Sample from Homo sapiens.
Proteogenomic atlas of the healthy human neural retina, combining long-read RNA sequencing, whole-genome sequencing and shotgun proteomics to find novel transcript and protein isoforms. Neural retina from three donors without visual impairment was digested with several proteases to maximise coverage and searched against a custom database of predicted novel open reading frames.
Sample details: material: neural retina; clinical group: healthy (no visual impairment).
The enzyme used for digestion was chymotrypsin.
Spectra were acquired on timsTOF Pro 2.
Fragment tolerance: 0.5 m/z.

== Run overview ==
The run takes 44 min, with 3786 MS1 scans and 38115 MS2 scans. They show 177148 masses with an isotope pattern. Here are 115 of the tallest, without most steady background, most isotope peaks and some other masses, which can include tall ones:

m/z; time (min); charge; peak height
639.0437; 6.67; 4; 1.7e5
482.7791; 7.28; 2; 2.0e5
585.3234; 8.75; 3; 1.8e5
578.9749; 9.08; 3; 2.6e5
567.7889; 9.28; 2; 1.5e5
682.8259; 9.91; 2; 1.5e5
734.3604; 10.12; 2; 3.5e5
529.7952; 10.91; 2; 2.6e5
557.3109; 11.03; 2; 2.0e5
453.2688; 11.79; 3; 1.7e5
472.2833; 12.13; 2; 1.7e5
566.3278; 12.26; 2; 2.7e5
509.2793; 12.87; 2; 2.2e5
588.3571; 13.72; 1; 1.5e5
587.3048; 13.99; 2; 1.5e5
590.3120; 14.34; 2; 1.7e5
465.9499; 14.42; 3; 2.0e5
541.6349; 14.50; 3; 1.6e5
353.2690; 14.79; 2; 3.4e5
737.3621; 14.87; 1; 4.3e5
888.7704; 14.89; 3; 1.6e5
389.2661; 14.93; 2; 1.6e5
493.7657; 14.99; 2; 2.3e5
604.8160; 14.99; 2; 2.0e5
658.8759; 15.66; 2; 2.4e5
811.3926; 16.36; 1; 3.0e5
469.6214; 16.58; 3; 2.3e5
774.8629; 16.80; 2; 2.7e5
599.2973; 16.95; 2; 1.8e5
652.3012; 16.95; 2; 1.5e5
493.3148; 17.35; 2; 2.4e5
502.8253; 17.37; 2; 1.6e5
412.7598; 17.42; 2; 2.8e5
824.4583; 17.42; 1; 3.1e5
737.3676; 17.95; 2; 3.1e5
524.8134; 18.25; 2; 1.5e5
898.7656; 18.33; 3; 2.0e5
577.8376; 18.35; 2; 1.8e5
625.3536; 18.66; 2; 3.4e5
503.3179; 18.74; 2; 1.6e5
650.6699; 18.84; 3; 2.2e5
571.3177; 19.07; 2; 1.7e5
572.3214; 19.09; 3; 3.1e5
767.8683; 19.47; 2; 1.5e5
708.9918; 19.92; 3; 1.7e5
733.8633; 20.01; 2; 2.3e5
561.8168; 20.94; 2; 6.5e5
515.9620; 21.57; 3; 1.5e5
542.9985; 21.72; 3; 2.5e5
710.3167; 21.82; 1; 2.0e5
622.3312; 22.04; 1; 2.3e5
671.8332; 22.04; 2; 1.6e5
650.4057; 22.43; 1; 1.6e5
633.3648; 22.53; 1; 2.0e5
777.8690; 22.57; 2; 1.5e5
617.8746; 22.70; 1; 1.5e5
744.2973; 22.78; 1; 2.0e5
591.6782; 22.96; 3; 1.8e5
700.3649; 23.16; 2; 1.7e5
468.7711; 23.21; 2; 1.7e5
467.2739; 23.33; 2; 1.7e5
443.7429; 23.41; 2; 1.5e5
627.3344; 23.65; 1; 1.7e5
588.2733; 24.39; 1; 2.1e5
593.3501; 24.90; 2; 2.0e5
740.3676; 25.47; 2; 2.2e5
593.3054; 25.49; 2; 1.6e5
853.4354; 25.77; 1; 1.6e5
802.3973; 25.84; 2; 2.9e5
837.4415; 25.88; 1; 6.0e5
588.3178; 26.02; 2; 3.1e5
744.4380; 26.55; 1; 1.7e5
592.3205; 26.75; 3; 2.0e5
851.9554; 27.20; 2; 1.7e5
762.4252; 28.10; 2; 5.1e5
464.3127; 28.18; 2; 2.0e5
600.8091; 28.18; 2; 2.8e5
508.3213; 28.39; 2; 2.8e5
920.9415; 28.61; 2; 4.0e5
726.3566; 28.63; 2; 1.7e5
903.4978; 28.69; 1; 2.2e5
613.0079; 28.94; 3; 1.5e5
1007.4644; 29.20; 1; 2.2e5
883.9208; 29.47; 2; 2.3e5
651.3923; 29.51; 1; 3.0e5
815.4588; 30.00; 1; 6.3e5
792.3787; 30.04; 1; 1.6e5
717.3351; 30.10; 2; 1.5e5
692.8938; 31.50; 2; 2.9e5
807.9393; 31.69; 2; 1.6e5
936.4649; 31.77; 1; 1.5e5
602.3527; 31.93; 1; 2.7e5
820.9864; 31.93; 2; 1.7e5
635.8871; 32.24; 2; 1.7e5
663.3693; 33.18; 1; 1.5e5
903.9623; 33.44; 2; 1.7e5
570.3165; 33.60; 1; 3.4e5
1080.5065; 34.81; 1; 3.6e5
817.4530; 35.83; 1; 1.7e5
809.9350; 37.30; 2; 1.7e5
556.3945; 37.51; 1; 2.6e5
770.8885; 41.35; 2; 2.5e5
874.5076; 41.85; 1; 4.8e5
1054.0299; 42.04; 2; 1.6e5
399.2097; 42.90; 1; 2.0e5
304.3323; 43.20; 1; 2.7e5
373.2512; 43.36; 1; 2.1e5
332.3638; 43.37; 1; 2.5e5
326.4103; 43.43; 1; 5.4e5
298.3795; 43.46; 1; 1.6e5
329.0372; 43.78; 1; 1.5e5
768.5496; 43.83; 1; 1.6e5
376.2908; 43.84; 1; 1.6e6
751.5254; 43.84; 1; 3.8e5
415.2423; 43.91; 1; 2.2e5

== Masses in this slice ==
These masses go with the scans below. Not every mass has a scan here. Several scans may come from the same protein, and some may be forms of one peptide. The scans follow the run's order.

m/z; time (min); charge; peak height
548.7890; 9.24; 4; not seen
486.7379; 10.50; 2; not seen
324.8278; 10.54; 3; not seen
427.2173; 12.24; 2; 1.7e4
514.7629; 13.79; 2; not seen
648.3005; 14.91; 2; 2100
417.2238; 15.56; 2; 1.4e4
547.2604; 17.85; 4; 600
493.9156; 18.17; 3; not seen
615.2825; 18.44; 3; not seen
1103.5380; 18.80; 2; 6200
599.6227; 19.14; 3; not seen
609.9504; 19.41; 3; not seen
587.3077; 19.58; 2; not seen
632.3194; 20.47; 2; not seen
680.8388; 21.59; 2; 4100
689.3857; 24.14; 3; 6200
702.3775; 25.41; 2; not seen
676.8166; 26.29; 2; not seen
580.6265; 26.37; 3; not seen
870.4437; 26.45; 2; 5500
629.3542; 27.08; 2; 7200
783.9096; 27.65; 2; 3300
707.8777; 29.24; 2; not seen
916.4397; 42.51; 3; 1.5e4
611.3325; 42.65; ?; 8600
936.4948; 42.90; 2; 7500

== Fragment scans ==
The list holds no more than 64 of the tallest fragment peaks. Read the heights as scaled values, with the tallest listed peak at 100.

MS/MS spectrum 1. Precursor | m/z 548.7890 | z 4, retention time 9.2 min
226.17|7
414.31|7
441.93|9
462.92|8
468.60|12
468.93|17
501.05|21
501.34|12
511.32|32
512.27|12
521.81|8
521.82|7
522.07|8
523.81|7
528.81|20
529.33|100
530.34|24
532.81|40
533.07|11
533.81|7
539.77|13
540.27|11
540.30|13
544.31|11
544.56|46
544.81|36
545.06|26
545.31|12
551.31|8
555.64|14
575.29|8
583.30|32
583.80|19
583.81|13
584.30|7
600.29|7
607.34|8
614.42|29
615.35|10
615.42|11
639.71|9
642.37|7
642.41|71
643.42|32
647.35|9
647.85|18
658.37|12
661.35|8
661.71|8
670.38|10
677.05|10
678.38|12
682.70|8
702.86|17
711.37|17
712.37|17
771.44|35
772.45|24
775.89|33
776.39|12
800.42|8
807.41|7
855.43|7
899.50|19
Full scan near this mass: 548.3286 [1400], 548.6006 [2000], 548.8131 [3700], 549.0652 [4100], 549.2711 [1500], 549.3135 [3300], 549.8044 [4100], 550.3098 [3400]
Top candidate: RVVSSIEQKTEGAEKKQQM(ox)
Confidence: 99%
Protein: 14-3-3 protein zeta/delta (YWHAZ, P63104)
Explained peaks: 511.32 b5-H2O; 512.27 b5-H2O 13C; 523.81 y9-H2O++; 529.33 b5; 530.34 b5 13C; 532.81 y9++; 544.56 parent-H2O++++; 583.30 y10++; 642.41 b6; 643.42 b6 13C; 647.35 y11++; 661.35 y5-NH3; 678.38 y5; 711.37 y12++; 771.44 b7; 775.89 y13++; 807.41 y6; 899.50 b8

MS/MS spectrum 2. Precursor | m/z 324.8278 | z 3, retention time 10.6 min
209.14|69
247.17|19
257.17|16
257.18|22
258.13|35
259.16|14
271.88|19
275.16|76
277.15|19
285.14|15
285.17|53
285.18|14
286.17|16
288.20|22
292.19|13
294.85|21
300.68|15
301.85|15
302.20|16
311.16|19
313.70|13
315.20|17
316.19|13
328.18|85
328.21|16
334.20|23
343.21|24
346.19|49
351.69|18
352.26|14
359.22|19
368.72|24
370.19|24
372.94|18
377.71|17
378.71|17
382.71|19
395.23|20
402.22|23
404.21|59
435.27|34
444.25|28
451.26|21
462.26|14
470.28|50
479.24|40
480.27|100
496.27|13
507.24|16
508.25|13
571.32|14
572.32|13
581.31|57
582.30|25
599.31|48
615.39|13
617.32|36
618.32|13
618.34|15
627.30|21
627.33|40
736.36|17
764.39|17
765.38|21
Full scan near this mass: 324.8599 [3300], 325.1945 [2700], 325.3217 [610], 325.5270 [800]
Top candidate: AHHFGKEF
Confidence: 99%
Protein: Hemoglobin subunit beta (HBB, P68871) (or a close relative)
Explained peaks: 209.14 b2; 247.17 b4++; 277.15 y2-H2O; 328.18 b3-H2O; 346.19 b3; 382.71 y6++; 404.21 b7++; 451.26 y7++; 480.27 y4; 627.33 y5; 764.39 y6

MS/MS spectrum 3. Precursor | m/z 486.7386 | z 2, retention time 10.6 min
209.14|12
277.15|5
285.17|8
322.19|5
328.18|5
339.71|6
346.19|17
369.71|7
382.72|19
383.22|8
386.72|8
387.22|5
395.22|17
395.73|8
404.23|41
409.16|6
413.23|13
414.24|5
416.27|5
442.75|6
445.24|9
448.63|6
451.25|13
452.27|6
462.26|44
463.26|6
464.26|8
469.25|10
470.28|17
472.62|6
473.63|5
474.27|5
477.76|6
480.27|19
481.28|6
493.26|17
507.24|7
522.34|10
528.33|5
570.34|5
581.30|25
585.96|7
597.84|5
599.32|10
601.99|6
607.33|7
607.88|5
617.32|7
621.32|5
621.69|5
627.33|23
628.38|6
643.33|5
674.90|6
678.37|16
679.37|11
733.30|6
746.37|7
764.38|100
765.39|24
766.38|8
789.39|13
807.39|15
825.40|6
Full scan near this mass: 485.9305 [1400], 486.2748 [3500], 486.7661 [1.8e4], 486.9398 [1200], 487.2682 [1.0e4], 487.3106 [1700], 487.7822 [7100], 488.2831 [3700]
Same neutral mass as scan 2, at another charge and at about the same time. Shared peaks include that scan's b2, b3, b7++, y4, y5, y6, y6++ and y7++.
Top candidate: AHHFGKEF
Confidence: 99%
Protein: Hemoglobin subunit beta (HBB, P68871) (or a close relative)
Explained peaks: 209.14 b2; 277.15 y2-H2O; 328.18 b3-H2O; 346.19 b3; 382.72 y6++; 404.23 b7++; 451.25 y7++; 462.26 y4-H2O; 480.27 y4; 481.28 y4 13C; 493.26 b4; 627.33 y5; 628.38 y5 13C; 678.37 b6; 746.37 y6-H2O; 764.38 y6; 765.39 y6 13C; 789.39 b7-H2O; 807.39 b7

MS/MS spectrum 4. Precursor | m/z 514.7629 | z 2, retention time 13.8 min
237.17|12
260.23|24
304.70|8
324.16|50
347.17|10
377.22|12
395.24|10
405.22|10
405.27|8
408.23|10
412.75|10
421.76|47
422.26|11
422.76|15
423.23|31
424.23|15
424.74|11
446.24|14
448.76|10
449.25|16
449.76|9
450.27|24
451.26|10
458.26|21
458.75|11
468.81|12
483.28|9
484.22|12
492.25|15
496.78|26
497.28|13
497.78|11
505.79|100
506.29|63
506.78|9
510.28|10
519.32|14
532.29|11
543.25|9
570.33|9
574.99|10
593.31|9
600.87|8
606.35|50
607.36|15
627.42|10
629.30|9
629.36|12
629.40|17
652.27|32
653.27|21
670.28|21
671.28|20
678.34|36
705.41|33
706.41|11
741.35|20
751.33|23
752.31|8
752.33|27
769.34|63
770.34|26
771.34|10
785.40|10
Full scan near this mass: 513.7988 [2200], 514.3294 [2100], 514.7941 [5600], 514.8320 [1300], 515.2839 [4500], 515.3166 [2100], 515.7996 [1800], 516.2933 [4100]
Top candidate: EGHVSC(cam)VKL
Confidence: 99%
Protein: Myotrophin (MTPN, P58546)
Explained peaks: 260.23 y2; 324.16 b3; 405.22 b4-H2O; 421.76 y7++; 423.23 b4; 492.25 b5-H2O; 505.79 parent-H2O++; 510.28 b5; 519.32 y4; 606.35 y5; 607.36 y5 13C; 652.27 b6-H2O; 670.28 b6; 705.41 y6; 706.41 y6 13C; 751.33 b7-H2O; 752.31 b7-H2O 13C; 769.34 b7; 770.34 b7 13C

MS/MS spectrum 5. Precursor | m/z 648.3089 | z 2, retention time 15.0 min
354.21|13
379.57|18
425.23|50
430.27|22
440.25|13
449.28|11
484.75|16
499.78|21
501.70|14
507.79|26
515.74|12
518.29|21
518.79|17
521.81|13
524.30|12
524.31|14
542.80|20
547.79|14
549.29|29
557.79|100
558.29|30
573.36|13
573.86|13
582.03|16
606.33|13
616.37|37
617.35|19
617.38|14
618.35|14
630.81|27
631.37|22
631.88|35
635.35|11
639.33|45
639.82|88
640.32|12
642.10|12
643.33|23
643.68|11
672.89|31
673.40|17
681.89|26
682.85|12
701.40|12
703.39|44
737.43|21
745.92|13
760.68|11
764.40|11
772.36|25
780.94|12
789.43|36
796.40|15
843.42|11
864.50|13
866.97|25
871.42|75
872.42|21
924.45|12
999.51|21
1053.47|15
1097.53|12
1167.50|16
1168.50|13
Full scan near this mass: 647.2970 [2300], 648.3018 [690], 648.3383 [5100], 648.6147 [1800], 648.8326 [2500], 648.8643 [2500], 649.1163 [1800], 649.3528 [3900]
Top candidate: KNGDLDEVKDY
Confidence: 99%
Protein: Myotrophin (MTPN, P58546)
Explained peaks: 425.23 y3; 524.31 y4; 557.79 b10++; 635.35 y5-H2O; 639.33 parent-H2O++; 643.33 b6; 772.36 b7; 871.42 b8; 872.42 b8 13C; 999.51 b9; 1053.47 y9; 1097.53 b10-NH3; 1167.50 y10; 1168.50 y10 13C

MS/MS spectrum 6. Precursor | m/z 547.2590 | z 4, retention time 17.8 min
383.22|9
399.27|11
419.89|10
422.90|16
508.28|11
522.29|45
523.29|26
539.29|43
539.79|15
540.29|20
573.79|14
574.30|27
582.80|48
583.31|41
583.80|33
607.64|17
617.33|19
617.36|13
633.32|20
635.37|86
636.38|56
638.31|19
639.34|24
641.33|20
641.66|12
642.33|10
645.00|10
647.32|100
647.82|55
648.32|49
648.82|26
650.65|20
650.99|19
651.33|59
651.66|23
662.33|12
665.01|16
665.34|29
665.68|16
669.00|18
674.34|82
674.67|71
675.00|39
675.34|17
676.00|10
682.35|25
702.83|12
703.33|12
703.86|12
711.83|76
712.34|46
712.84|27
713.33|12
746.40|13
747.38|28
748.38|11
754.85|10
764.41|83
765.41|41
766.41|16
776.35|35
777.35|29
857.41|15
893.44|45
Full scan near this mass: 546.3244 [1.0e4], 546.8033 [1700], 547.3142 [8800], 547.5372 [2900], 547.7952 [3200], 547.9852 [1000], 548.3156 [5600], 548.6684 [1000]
Top candidate: MARKMKDTDSEEEIREAF
Confidence: 99%
Protein: Calmodulin-1 (CALM1, P0DP23)
Explained peaks: 522.29 y4; 539.29 b9++; 582.80 b10++; 617.36 y5-H2O; 635.37 y5; 647.32 b11++; 674.67 b17+++; 711.83 b12++; 746.40 b6 or y6-H2O; 764.41 y6; 765.41 y6 13C; 776.35 b13++; 893.44 y7

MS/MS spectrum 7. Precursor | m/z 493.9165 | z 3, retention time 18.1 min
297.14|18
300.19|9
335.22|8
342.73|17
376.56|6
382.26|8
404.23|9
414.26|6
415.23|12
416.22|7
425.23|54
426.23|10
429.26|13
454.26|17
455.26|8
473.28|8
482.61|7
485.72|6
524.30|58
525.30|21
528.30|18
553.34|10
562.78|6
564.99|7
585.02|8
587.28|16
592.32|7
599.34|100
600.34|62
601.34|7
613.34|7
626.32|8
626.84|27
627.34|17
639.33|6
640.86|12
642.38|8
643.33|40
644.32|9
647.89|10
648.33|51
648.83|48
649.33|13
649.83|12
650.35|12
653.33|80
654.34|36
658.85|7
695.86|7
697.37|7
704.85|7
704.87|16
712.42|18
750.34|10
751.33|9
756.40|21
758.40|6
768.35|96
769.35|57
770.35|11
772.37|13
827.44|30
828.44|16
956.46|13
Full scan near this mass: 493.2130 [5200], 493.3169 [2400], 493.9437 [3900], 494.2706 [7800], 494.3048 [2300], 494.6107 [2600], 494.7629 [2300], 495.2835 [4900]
Compared with scan 5, the neutral mass is about 184.12 Da heavier. The peaks in common include that scan's y3 and y4. Moved by the same mass: that scan's b6 to 827.44 (b8 here), b7 to 956.46 (b9 here).
Top candidate: ALKNGDLDEVKDY
Confidence: 99%
Protein: Myotrophin (MTPN, P58546)
Explained peaks: 297.14 y2; 300.19 b6++; 414.26 b8++; 425.23 y3; 426.23 y3 13C; 524.30 y4; 525.30 y4 13C; 528.30 b10++; 592.32 b11++; 599.34 b6; 639.33 y11-H2O++; 640.86 b12-H2O++; 648.33 y11++; 653.33 y5; 654.34 y5 13C; 695.86 y12-H2O++; 704.87 y12++; 712.42 b7; 750.34 y6-H2O; 768.35 y6; 769.35 y6 13C; 827.44 b8; 828.44 b8 13C; 956.46 b9

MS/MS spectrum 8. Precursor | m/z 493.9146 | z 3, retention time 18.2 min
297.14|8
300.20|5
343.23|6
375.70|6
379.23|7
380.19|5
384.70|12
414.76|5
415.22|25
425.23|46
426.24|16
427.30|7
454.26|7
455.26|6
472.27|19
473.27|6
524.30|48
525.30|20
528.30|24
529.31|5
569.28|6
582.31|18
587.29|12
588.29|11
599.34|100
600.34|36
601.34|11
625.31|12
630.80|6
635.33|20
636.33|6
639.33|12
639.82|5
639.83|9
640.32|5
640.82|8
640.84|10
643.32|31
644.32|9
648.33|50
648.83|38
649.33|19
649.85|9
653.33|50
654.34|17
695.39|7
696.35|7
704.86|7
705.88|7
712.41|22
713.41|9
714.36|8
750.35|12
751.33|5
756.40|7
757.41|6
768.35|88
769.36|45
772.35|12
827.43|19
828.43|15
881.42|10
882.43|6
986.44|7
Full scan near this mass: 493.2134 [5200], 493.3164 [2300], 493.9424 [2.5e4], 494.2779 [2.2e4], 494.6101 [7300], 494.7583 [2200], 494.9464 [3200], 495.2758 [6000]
The same precursor as scan 7 and at about the same time. Recurring here: scan 7's b10++, y2, y3, y4, y5, y6, y11++ and y12++.
Top candidate: ALKNGDLDEVKDY
Confidence: 99%
Protein: Myotrophin (MTPN, P58546)
Explained peaks: 297.14 y2; 300.20 b6++; 375.70 y6-H2O++; 384.70 y6++; 425.23 y3; 426.24 y3 13C; 524.30 y4; 525.30 y4 13C; 528.30 b10++; 582.31 b6-NH3; 599.34 b6; 600.34 b6 13C; 635.33 y5-H2O; 639.33 y11-H2O++; 640.84 b12-H2O++; 648.33 y11++; 653.33 y5; 654.34 y5 13C; 695.39 b7-NH3; 704.86 y12++; 712.41 b7; 713.41 b7 13C; 750.35 y6-H2O; 768.35 y6; 769.36 y6 13C; 827.43 b8; 881.42 y7; 882.43 y7 13C

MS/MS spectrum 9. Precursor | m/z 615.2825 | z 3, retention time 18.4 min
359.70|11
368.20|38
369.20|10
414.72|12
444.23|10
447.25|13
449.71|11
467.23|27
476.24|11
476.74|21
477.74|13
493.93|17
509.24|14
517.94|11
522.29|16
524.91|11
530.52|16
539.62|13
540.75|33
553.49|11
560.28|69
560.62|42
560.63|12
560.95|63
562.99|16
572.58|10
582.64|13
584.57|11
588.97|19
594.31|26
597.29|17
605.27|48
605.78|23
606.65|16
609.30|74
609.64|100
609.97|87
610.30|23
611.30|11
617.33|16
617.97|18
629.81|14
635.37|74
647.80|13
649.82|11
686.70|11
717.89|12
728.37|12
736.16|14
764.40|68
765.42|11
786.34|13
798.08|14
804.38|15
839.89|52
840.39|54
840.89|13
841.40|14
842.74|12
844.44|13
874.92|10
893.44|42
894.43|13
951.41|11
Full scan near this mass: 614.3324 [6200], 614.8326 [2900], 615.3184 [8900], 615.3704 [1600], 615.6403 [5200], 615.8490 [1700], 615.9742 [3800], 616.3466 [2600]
Relative to scan 6, this peptide measures about 342.18 Da lighter. The peaks in common include scan 6's y4, y5, y6 and y7. Moved by the same mass, divided by the ion's charge: that scan's b9++ to 368.20 (b6++ here), b11++ to 476.24 (b8++ here), b12++ to 540.75 (b9++ here), b13++ to 605.27 (b10++ here), b17+++ to 560.28 (b14+++ here).
Top candidate: KM(ox)KDTDSEEEIREAF
Confidence: 99%
Protein: Calmodulin-1 (CALM1, P0DP23)
Explained peaks: 368.20 b6++; 447.25 y7++; 476.24 b8++; 522.29 y4; 540.75 b9++; 560.28 b14+++; 605.27 b10++; 609.64 parent-H2O+++; 635.37 y5; 764.40 y6; 765.42 y6 13C; 804.38 b13++ or b7-H2O; 839.89 b14++; 893.44 y7; 894.43 y7 13C; 951.41 b8

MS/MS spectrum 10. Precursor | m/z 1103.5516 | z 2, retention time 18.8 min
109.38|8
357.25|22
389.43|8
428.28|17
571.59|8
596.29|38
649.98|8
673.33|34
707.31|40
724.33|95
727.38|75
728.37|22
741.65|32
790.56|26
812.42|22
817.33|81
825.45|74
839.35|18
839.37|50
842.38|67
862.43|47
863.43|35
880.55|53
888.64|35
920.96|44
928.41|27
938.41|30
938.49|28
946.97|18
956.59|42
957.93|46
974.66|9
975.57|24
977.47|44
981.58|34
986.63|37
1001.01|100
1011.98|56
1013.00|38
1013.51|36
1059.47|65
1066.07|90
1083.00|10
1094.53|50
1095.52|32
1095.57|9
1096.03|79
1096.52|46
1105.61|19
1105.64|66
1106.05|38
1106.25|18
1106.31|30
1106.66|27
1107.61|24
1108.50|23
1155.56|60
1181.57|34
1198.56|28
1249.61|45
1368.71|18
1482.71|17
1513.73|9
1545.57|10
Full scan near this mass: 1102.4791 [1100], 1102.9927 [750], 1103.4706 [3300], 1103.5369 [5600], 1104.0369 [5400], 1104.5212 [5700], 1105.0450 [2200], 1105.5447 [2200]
Top candidate: LAEVAAGDDKKGIVDQSQQAY
Confidence: 99%
Protein: 14-3-3 protein zeta/delta (YWHAZ, P63104)
Explained peaks: 596.29 y5; 724.33 y6; 727.38 b8; 728.37 b8 13C; 839.37 y7; 842.38 b9; 938.41 y8; 946.97 y18++; 977.47 b19++; 1011.98 y19++; 1094.53 parent-H2O++; 1108.50 y10; 1155.56 b12; 1482.71 b15

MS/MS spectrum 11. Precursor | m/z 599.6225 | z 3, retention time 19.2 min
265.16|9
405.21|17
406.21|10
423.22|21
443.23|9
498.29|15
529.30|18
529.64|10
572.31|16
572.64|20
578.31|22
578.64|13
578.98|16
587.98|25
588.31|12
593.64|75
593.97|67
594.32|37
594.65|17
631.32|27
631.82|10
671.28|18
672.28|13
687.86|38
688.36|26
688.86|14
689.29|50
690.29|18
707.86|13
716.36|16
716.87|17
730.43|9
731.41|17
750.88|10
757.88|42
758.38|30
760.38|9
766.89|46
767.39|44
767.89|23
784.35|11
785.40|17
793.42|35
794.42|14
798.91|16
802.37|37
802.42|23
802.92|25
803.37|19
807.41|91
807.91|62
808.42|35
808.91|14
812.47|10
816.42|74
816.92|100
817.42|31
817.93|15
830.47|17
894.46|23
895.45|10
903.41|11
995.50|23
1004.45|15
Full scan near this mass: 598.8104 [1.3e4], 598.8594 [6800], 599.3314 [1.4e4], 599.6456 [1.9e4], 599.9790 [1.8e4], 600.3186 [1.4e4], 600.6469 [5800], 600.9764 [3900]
Top candidate: DKDGDGTITTKELGTVM(ox)
Confidence: 99%
Protein: Calmodulin-1 (CALM1, P0DP23)
Explained peaks: 265.16 y2; 405.21 y4-H2O; 423.22 y4; 443.23 b9-H2O++; 498.29 y9++; 588.31 b6; 593.64 parent-H2O+++; 631.32 b12++; 671.28 b7-H2O; 687.86 b13++; 689.29 b7; 690.29 b7 13C; 716.36 b14++; 757.88 b15-H2O++; 766.89 b15++; 784.35 b8-H2O; 793.42 y7; 794.42 y7 13C; 802.37 b8; 807.41 b16-H2O++; 816.42 b16++; 894.46 y8; 895.45 y8 13C; 903.41 b9; 995.50 y9; 1004.45 b10

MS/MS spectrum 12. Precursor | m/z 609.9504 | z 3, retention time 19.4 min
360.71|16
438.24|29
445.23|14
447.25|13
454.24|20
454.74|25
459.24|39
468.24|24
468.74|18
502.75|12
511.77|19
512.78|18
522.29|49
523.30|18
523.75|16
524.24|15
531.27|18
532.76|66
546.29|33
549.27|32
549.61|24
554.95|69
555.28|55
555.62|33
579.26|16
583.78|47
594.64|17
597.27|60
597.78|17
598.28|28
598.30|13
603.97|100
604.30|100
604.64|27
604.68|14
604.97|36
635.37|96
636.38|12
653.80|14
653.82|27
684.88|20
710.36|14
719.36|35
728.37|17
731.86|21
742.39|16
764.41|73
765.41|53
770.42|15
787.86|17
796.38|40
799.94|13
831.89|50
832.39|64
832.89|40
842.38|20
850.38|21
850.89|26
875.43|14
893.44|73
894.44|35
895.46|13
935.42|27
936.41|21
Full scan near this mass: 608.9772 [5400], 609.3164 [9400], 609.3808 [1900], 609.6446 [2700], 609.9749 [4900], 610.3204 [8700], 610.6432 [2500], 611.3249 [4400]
Against scan 9, the neutral mass is about 16.00 Da lighter. The peaks in common include that scan's y4, y5, y6, y7 and y7++. Moved by the same mass, divided by the ion's charge: scan 9's b8 to 935.42, b8++ to 468.24, b9++ to 532.76, b10++ to 597.27, b14++ to 831.89.
Top candidate: KMKDTDSEEEIREAF
Confidence: 99%
Protein: Calmodulin-1 (CALM1, P0DP23)
Explained peaks: 447.25 y7++; 468.24 b8++; 511.77 y8++; 522.29 y4; 523.30 y4 13C; 523.75 b9-H2O++ or y13+++; 532.76 b9++; 555.28 y9++; 597.27 b10++; 635.37 y5; 636.38 y5 13C; 653.82 b11++; 719.36 b6; 731.86 b12++; 764.41 y6; 796.38 b13++; 831.89 b14++; 850.38 y14++; 893.44 y7; 894.44 y7 13C; 935.42 b8

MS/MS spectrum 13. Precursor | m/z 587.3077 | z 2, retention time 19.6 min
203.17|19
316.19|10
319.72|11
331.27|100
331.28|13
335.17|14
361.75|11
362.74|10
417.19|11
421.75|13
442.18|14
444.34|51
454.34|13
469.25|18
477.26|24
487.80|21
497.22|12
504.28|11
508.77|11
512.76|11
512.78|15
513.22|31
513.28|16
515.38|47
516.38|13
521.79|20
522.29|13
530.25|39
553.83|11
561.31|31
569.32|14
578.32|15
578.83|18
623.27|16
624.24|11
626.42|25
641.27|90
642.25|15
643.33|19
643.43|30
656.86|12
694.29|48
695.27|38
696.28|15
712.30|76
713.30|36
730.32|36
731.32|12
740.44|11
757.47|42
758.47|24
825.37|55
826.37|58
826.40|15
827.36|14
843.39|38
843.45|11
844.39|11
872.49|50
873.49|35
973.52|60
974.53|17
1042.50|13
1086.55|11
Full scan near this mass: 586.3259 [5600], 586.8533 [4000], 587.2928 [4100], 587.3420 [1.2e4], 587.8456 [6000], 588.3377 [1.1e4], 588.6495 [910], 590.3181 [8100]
Top candidate: EATDNQAIKAL
Confidence: 99%
Protein: Myotrophin (MTPN, P58546)
Explained peaks: 203.17 y2; 331.27 y3; 417.19 b4; 444.34 y4; 513.22 b5-H2O; 515.38 y5; 516.38 y5 13C; 578.32 parent-H2O++; 626.42 y6-NH3; 641.27 b6-H2O; 643.43 y6; 712.30 b7-H2O; 713.30 b7-H2O 13C; 730.32 b7; 731.32 b7 13C; 740.44 y7-NH3; 757.47 y7; 758.47 y7 13C; 825.37 b8-H2O; 826.37 b8-NH3; 843.39 b8; 872.49 y8; 873.49 y8 13C; 973.52 y9; 974.53 y9 13C; 1042.50 b10

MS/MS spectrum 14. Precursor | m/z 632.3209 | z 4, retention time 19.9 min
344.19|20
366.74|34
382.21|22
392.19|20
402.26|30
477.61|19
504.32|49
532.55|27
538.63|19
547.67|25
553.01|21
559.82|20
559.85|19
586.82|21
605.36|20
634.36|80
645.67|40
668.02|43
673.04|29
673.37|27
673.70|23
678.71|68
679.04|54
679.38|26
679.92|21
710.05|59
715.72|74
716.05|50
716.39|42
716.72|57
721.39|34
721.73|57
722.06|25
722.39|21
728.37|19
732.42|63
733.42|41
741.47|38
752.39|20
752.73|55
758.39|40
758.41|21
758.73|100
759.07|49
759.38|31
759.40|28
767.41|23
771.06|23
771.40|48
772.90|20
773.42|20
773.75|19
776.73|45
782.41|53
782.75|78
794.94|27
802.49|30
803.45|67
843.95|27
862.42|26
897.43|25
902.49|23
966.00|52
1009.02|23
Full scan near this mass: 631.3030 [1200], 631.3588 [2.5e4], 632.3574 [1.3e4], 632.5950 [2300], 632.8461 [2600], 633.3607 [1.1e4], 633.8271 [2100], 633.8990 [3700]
Top candidate: RYLAEVAAGDDKKGIVDQSQQAY via the M+1 peak
Confidence: 95%
Protein: 14-3-3 protein zeta/delta (YWHAZ, P63104)
Explained peaks: 366.74 b6++; 402.26 b7++; 504.32 b4; 532.55 y14+++; 605.36 a5; 645.67 b12++; 716.05 b20+++; 732.42 b6; 758.73 b21+++; 782.41 b22+++; 803.45 b7; 843.95 b16++; 897.43 y17++; 966.00 b18++; 1009.02 b19++

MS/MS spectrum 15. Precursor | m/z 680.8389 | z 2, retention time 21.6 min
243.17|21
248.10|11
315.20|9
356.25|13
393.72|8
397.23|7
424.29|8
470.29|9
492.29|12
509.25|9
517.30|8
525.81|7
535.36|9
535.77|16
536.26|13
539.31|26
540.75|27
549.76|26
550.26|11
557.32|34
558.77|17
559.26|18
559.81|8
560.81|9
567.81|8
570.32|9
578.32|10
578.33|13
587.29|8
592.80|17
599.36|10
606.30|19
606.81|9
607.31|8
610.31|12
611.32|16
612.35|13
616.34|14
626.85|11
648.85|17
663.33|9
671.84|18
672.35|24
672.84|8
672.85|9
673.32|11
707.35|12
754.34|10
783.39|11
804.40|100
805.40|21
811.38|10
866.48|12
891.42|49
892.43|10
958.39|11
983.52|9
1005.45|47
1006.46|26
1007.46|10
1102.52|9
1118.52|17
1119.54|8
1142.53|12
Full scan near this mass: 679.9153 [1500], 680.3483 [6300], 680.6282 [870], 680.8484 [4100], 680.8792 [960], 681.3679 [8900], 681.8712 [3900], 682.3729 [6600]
Top candidate: EILNSPEKAC(cam)SL
Confidence: 99%
Protein: 14-3-3 protein zeta/delta (YWHAZ, P63104) (or a close relative)
Explained peaks: 243.17 b2; 356.25 b3; 393.72 y7-H2O++; 470.29 b4; 539.31 b5-H2O; 557.32 b5; 578.33 y5; 616.34 y11++; 671.84 parent-H2O++; 707.35 y6; 783.39 b7; 804.40 y7; 805.40 y7 13C; 891.42 y8; 892.43 y8 13C; 1005.45 y9; 1006.46 y9 13C; 1118.52 y10; 1119.54 y10 13C; 1142.53 b10

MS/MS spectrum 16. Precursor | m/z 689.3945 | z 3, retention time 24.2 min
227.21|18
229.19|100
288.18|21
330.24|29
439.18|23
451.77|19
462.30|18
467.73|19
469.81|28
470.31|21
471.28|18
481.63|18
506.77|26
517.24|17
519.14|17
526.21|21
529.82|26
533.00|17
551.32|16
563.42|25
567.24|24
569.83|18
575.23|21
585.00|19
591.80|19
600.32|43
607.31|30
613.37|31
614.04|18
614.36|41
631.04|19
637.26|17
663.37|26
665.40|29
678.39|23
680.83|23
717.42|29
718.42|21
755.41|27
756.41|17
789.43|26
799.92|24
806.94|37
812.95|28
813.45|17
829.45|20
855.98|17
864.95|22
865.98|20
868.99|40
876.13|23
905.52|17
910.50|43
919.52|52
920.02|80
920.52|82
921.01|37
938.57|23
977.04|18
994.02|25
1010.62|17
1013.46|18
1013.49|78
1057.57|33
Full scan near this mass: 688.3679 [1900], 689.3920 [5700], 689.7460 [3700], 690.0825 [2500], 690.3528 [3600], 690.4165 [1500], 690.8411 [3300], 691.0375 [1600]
Top candidate: LLLKGADINAPDKHHITPL
Confidence: 99%
Protein: Myotrophin (MTPN, P58546)
Explained peaks: 227.21 b2; 229.19 y2; 330.24 y3; 469.81 b9++; 614.36 y17+++; 678.39 y12++; 717.42 y6; 799.92 y15++; 868.99 b16++; 919.52 b17++; 920.52 y17++; 938.57 b9; 977.04 y18++; 1057.57 y9

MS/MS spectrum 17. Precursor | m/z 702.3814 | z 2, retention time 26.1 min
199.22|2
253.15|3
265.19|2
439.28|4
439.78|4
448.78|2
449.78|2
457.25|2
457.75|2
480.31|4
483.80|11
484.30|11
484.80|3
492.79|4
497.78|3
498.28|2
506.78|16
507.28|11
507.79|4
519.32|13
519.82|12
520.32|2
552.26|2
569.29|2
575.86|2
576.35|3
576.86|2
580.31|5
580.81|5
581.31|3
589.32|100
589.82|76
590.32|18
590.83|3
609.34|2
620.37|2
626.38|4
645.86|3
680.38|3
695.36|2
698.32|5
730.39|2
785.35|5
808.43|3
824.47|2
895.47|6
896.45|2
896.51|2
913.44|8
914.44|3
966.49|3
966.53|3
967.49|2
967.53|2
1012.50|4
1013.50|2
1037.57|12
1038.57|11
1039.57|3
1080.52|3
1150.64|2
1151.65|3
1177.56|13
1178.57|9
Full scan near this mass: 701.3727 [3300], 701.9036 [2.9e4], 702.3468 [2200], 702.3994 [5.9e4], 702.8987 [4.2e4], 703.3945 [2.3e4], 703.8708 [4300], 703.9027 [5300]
Top candidate: LIPNASQAESKVF
Confidence: 99%
Protein: 14-3-3 protein zeta/delta (YWHAZ, P63104)
Explained peaks: 199.22 a2; 265.19 y2; 480.31 y4; 483.80 y9++; 589.32 y11++; 609.34 y5; 645.86 y12++; 680.38 y6; 808.43 y7; 895.47 y8; 896.45 y8 13C; 966.53 y9; 967.49 y9 13C; 1080.52 y10; 1177.56 y11; 1178.57 y11 13C

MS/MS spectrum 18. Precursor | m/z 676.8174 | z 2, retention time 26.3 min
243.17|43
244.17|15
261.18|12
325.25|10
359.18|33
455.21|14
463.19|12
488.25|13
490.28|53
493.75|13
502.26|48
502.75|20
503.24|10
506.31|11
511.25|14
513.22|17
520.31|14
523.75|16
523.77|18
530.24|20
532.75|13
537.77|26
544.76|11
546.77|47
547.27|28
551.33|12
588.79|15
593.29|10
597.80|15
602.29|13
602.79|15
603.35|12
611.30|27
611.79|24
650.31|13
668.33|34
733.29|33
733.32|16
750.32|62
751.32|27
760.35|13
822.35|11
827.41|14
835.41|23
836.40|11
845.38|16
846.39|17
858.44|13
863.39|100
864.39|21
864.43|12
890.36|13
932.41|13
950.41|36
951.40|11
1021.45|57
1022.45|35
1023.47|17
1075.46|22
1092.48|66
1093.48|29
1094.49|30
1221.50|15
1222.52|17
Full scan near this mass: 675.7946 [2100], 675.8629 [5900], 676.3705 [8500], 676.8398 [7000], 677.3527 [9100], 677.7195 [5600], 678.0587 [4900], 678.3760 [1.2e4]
Top candidate: DKDGNGYISAAEL
Confidence: 99%
Protein: Calmodulin-1 (CALM1, P0DP23)
Explained peaks: 243.17 y2-H2O; 244.17 b2; 261.18 y2; 359.18 b3; 490.28 y5; 513.22 b5-NH3; 530.24 b5; 546.77 b11++; 603.35 y6; 733.29 b7-NH3; 750.32 b7; 751.32 b7 13C; 835.41 a8; 845.38 b8-H2O; 846.39 b8-NH3; 863.39 b8; 864.39 b8 13C; 932.41 b9-H2O; 950.41 b9; 951.40 b9 13C; 1021.45 b10; 1022.45 b10 13C; 1075.46 b11-NH3; 1092.48 b11; 1093.48 b11 13C; 1221.50 b12

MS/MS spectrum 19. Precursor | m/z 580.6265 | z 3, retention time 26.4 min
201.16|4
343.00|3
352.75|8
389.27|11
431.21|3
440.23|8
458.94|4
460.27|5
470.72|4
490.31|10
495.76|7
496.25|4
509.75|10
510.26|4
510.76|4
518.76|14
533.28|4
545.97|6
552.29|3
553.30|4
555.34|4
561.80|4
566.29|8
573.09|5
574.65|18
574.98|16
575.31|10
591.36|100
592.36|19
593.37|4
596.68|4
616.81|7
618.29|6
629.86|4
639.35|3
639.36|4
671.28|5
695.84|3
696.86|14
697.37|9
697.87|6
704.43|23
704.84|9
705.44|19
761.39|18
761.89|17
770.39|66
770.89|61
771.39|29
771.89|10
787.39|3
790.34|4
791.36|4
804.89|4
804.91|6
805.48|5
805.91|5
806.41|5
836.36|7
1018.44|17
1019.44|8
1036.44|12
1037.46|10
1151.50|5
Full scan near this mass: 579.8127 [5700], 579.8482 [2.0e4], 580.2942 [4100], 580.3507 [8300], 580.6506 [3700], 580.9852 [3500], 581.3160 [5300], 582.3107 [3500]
Top candidate: SLFDKDGDGTITTKEL
Confidence: 99%
Protein: Calmodulin-1 (CALM1, P0DP23)
Explained peaks: 201.16 b2; 352.75 y6++; 389.27 y3; 490.31 y4; 509.75 b10-H2O++; 518.76 b10++; 566.29 b11-H2O++ or y11-H2O++; 575.31 y11++ or b11++; 591.36 y5 or b5; 639.36 y12++; 696.86 y13++; 704.43 y6; 761.39 y14-H2O++; 770.39 y14++; 787.39 y7-H2O; 804.91 b15++; 805.48 y7; 1018.44 b10-H2O; 1036.44 b10

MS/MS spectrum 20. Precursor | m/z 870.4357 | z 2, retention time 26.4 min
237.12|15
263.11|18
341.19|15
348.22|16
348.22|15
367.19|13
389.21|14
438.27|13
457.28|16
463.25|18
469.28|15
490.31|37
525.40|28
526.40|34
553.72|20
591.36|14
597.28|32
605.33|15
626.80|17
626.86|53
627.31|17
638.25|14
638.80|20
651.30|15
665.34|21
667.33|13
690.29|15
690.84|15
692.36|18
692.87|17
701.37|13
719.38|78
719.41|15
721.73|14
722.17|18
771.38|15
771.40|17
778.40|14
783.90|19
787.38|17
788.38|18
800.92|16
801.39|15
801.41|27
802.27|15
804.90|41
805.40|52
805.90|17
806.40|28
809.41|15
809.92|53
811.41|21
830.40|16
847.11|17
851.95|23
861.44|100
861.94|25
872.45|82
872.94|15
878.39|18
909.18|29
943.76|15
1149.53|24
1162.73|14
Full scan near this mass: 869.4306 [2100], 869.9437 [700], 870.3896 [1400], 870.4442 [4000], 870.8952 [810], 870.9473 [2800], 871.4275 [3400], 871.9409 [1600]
Same neutral mass as scan 19, in a different charge state and at about the same time. Recurring here: scan 19's b15++, y3, y4 and y7.
Top candidate: SLFDKDGDGTITTKEL
Confidence: 98%
Protein: Calmodulin-1 (CALM1, P0DP23)
Explained peaks: 348.22 b3; 389.21 y3; 463.25 b4; 490.31 y4; 591.36 y5 or b5; 804.90 b15++; 805.40 y7; 861.44 parent-H2O++; 878.39 b8; 1149.53 y11 or b11

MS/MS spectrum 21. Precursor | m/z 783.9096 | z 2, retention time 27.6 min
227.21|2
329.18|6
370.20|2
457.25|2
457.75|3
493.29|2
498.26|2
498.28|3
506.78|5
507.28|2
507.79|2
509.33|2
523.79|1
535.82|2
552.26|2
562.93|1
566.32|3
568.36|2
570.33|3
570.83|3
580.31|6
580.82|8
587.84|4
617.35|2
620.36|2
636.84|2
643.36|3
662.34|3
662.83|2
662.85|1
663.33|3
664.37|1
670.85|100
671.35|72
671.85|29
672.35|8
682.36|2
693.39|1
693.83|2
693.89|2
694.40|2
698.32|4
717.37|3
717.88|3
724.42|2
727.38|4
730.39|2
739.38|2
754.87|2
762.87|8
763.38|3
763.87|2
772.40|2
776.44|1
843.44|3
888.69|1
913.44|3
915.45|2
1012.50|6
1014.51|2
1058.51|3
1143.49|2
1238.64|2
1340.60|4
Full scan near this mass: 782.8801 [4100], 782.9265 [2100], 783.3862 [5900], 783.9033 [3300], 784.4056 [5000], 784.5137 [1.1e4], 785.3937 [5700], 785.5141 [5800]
Compared with scan 17, the neutral mass is about 163.06 Da heavier. Shifted by that mass: that scan's y4 to 643.36 (y5 here), y5 to 772.40 (y6 here), y6 to 843.44 (y7 here), y8 to 1058.51 (y9 here), y11 to 1340.60 (y12 here).
Top candidate: LIPNASQAESKVFY
Confidence: 99%
Protein: 14-3-3 protein zeta/delta (YWHAZ, P63104)
Explained peaks: 329.18 y2; 643.36 y5; 670.85 y12++; 727.38 y13++; 772.40 y6; 843.44 y7; 1058.51 y9; 1238.64 b12; 1340.60 y12

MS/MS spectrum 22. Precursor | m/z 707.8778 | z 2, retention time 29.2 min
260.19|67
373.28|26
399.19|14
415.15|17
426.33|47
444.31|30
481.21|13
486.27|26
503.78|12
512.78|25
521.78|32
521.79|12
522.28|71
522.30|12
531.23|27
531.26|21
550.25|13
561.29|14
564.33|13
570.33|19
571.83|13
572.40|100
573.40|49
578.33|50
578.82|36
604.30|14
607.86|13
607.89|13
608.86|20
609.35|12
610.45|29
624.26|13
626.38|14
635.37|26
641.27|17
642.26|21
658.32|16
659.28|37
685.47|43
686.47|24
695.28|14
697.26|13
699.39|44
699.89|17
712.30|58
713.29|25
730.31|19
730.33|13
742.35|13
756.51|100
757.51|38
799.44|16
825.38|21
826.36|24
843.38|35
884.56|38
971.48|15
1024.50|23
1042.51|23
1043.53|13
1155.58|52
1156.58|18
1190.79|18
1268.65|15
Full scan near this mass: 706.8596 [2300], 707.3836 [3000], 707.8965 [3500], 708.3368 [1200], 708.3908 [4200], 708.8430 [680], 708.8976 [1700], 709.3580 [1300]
Compared with scan 13, the neutral mass is about 241.14 Da heavier. Recurring here: scan 13's b7, b8 and b10. Shifted by that mass: that scan's y2 to 444.31 (y4 here), y3 to 572.40 (y5 here), y4 to 685.47 (y6 here), y5 to 756.51 (y7 here), y6 to 884.56 (y8 here).
Top candidate: EATDNQAIKALLQ
Confidence: 99%
Protein: Myotrophin (MTPN, P58546)
Explained peaks: 260.19 y2; 373.28 y3; 399.19 b4-H2O; 426.33 y4-H2O; 444.31 y4; 486.27 b9++; 521.78 b10++; 531.23 b5; 572.40 y5; 573.40 y5 13C; 578.33 b11++; 607.89 y11++; 641.27 b6-H2O; 642.26 b6-NH3; 659.28 b6; 685.47 y6; 686.47 y6 13C; 712.30 b7-H2O; 730.31 b7; 756.51 y7; 757.51 y7 13C; 825.38 b8-H2O; 826.36 b8-NH3; 843.38 b8; 884.56 y8; 971.48 b9; 1024.50 b10-H2O; 1042.51 b10; 1043.53 b10 13C; 1155.58 b11; 1156.58 b11 13C; 1268.65 b12

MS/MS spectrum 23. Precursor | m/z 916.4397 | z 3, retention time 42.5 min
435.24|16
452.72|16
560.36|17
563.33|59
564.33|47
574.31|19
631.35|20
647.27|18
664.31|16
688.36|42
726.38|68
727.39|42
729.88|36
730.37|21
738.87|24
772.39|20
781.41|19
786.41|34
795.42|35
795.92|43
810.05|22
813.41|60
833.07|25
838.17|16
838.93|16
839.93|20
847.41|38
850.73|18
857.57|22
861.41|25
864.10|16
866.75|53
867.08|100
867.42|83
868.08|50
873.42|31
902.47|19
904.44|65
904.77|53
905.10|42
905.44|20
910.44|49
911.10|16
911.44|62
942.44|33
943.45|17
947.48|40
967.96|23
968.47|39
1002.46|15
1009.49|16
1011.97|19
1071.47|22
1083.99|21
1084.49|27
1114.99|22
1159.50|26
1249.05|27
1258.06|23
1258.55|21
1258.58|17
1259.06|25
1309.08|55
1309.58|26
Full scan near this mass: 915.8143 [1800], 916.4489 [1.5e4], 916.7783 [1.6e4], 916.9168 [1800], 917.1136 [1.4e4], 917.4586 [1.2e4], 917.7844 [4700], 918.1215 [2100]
Top candidate: AKTAFDEAIAELDTLSEESYKDSTL
Confidence: 99%
Protein: 14-3-3 protein zeta/delta (YWHAZ, P63104)
Explained peaks: 435.24 y4; 563.33 y5; 574.31 b11++; 688.36 b13++; 726.38 y6; 727.39 y6 13C; 738.87 b14++; 795.42 b15++; 813.41 y7; 838.93 b16++; 910.44 parent-H2O+++; 942.44 y8; 943.45 y8 13C; 947.48 b9; 968.47 b18++; 1002.46 b19-H2O++; 1011.97 b19++; 1071.47 y9; 1083.99 b20-H2O++; 1114.99 y20++; 1249.05 b23-H2O++; 1258.06 b23++; 1309.08 b24++

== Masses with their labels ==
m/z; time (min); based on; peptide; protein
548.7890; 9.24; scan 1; RVVSSIEQKTEGAEKKQQM(ox); YWHAZ
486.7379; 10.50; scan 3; AHHFGKEF; HBB (or a close relative)
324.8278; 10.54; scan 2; AHHFGKEF; HBB (or a close relative)
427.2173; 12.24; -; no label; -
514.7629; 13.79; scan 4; EGHVSC(cam)VKL; MTPN
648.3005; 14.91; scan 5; KNGDLDEVKDY; MTPN
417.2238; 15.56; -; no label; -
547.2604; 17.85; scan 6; MARKMKDTDSEEEIREAF; CALM1
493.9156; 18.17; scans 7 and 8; ALKNGDLDEVKDY; MTPN
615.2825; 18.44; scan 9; KM(ox)KDTDSEEEIREAF; CALM1
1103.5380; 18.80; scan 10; LAEVAAGDDKKGIVDQSQQAY; YWHAZ
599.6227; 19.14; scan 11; DKDGDGTITTKELGTVM(ox); CALM1
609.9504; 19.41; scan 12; KMKDTDSEEEIREAF; CALM1
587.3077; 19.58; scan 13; EATDNQAIKAL; MTPN
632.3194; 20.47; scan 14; RYLAEVAAGDDKKGIVDQSQQAY via the M+1 peak; YWHAZ
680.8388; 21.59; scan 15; EILNSPEKAC(cam)SL; YWHAZ (or a close relative)
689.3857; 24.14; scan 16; LLLKGADINAPDKHHITPL; MTPN
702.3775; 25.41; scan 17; LIPNASQAESKVF; YWHAZ
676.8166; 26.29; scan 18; DKDGNGYISAAEL; CALM1
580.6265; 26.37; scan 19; SLFDKDGDGTITTKEL; CALM1
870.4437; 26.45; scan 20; SLFDKDGDGTITTKEL; CALM1
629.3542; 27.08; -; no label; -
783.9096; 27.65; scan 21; LIPNASQAESKVFY; YWHAZ
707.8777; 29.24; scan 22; EATDNQAIKALLQ; MTPN
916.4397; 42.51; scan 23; AKTAFDEAIAELDTLSEESYKDSTL; YWHAZ
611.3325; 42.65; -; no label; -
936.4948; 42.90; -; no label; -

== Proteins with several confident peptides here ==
- Scans 1, 10, 14, 15, 17, 21 and 23: 7 peptides of 14-3-3 protein zeta/delta (YWHAZ, P63104). These scans cover residues 60-78, 105-118, 127-149 and 180-216 of its 245 residues. 1 of the peptides could also come from a close relative.
- Scans 4, 5, 7, 8, 13, 16 and 22: 6 peptides of Myotrophin (MTPN, P58546). These scans cover residues 9-21, 54-72, 78-86 and 106-118 of its 118 residues.
- Scans 6, 9, 11, 12, 18, 19 and 20: 5 peptides of Calmodulin-1 (CALM1, P0DP23). These scans cover residues 18-37, 73-90 and 94-106 of its 149 residues.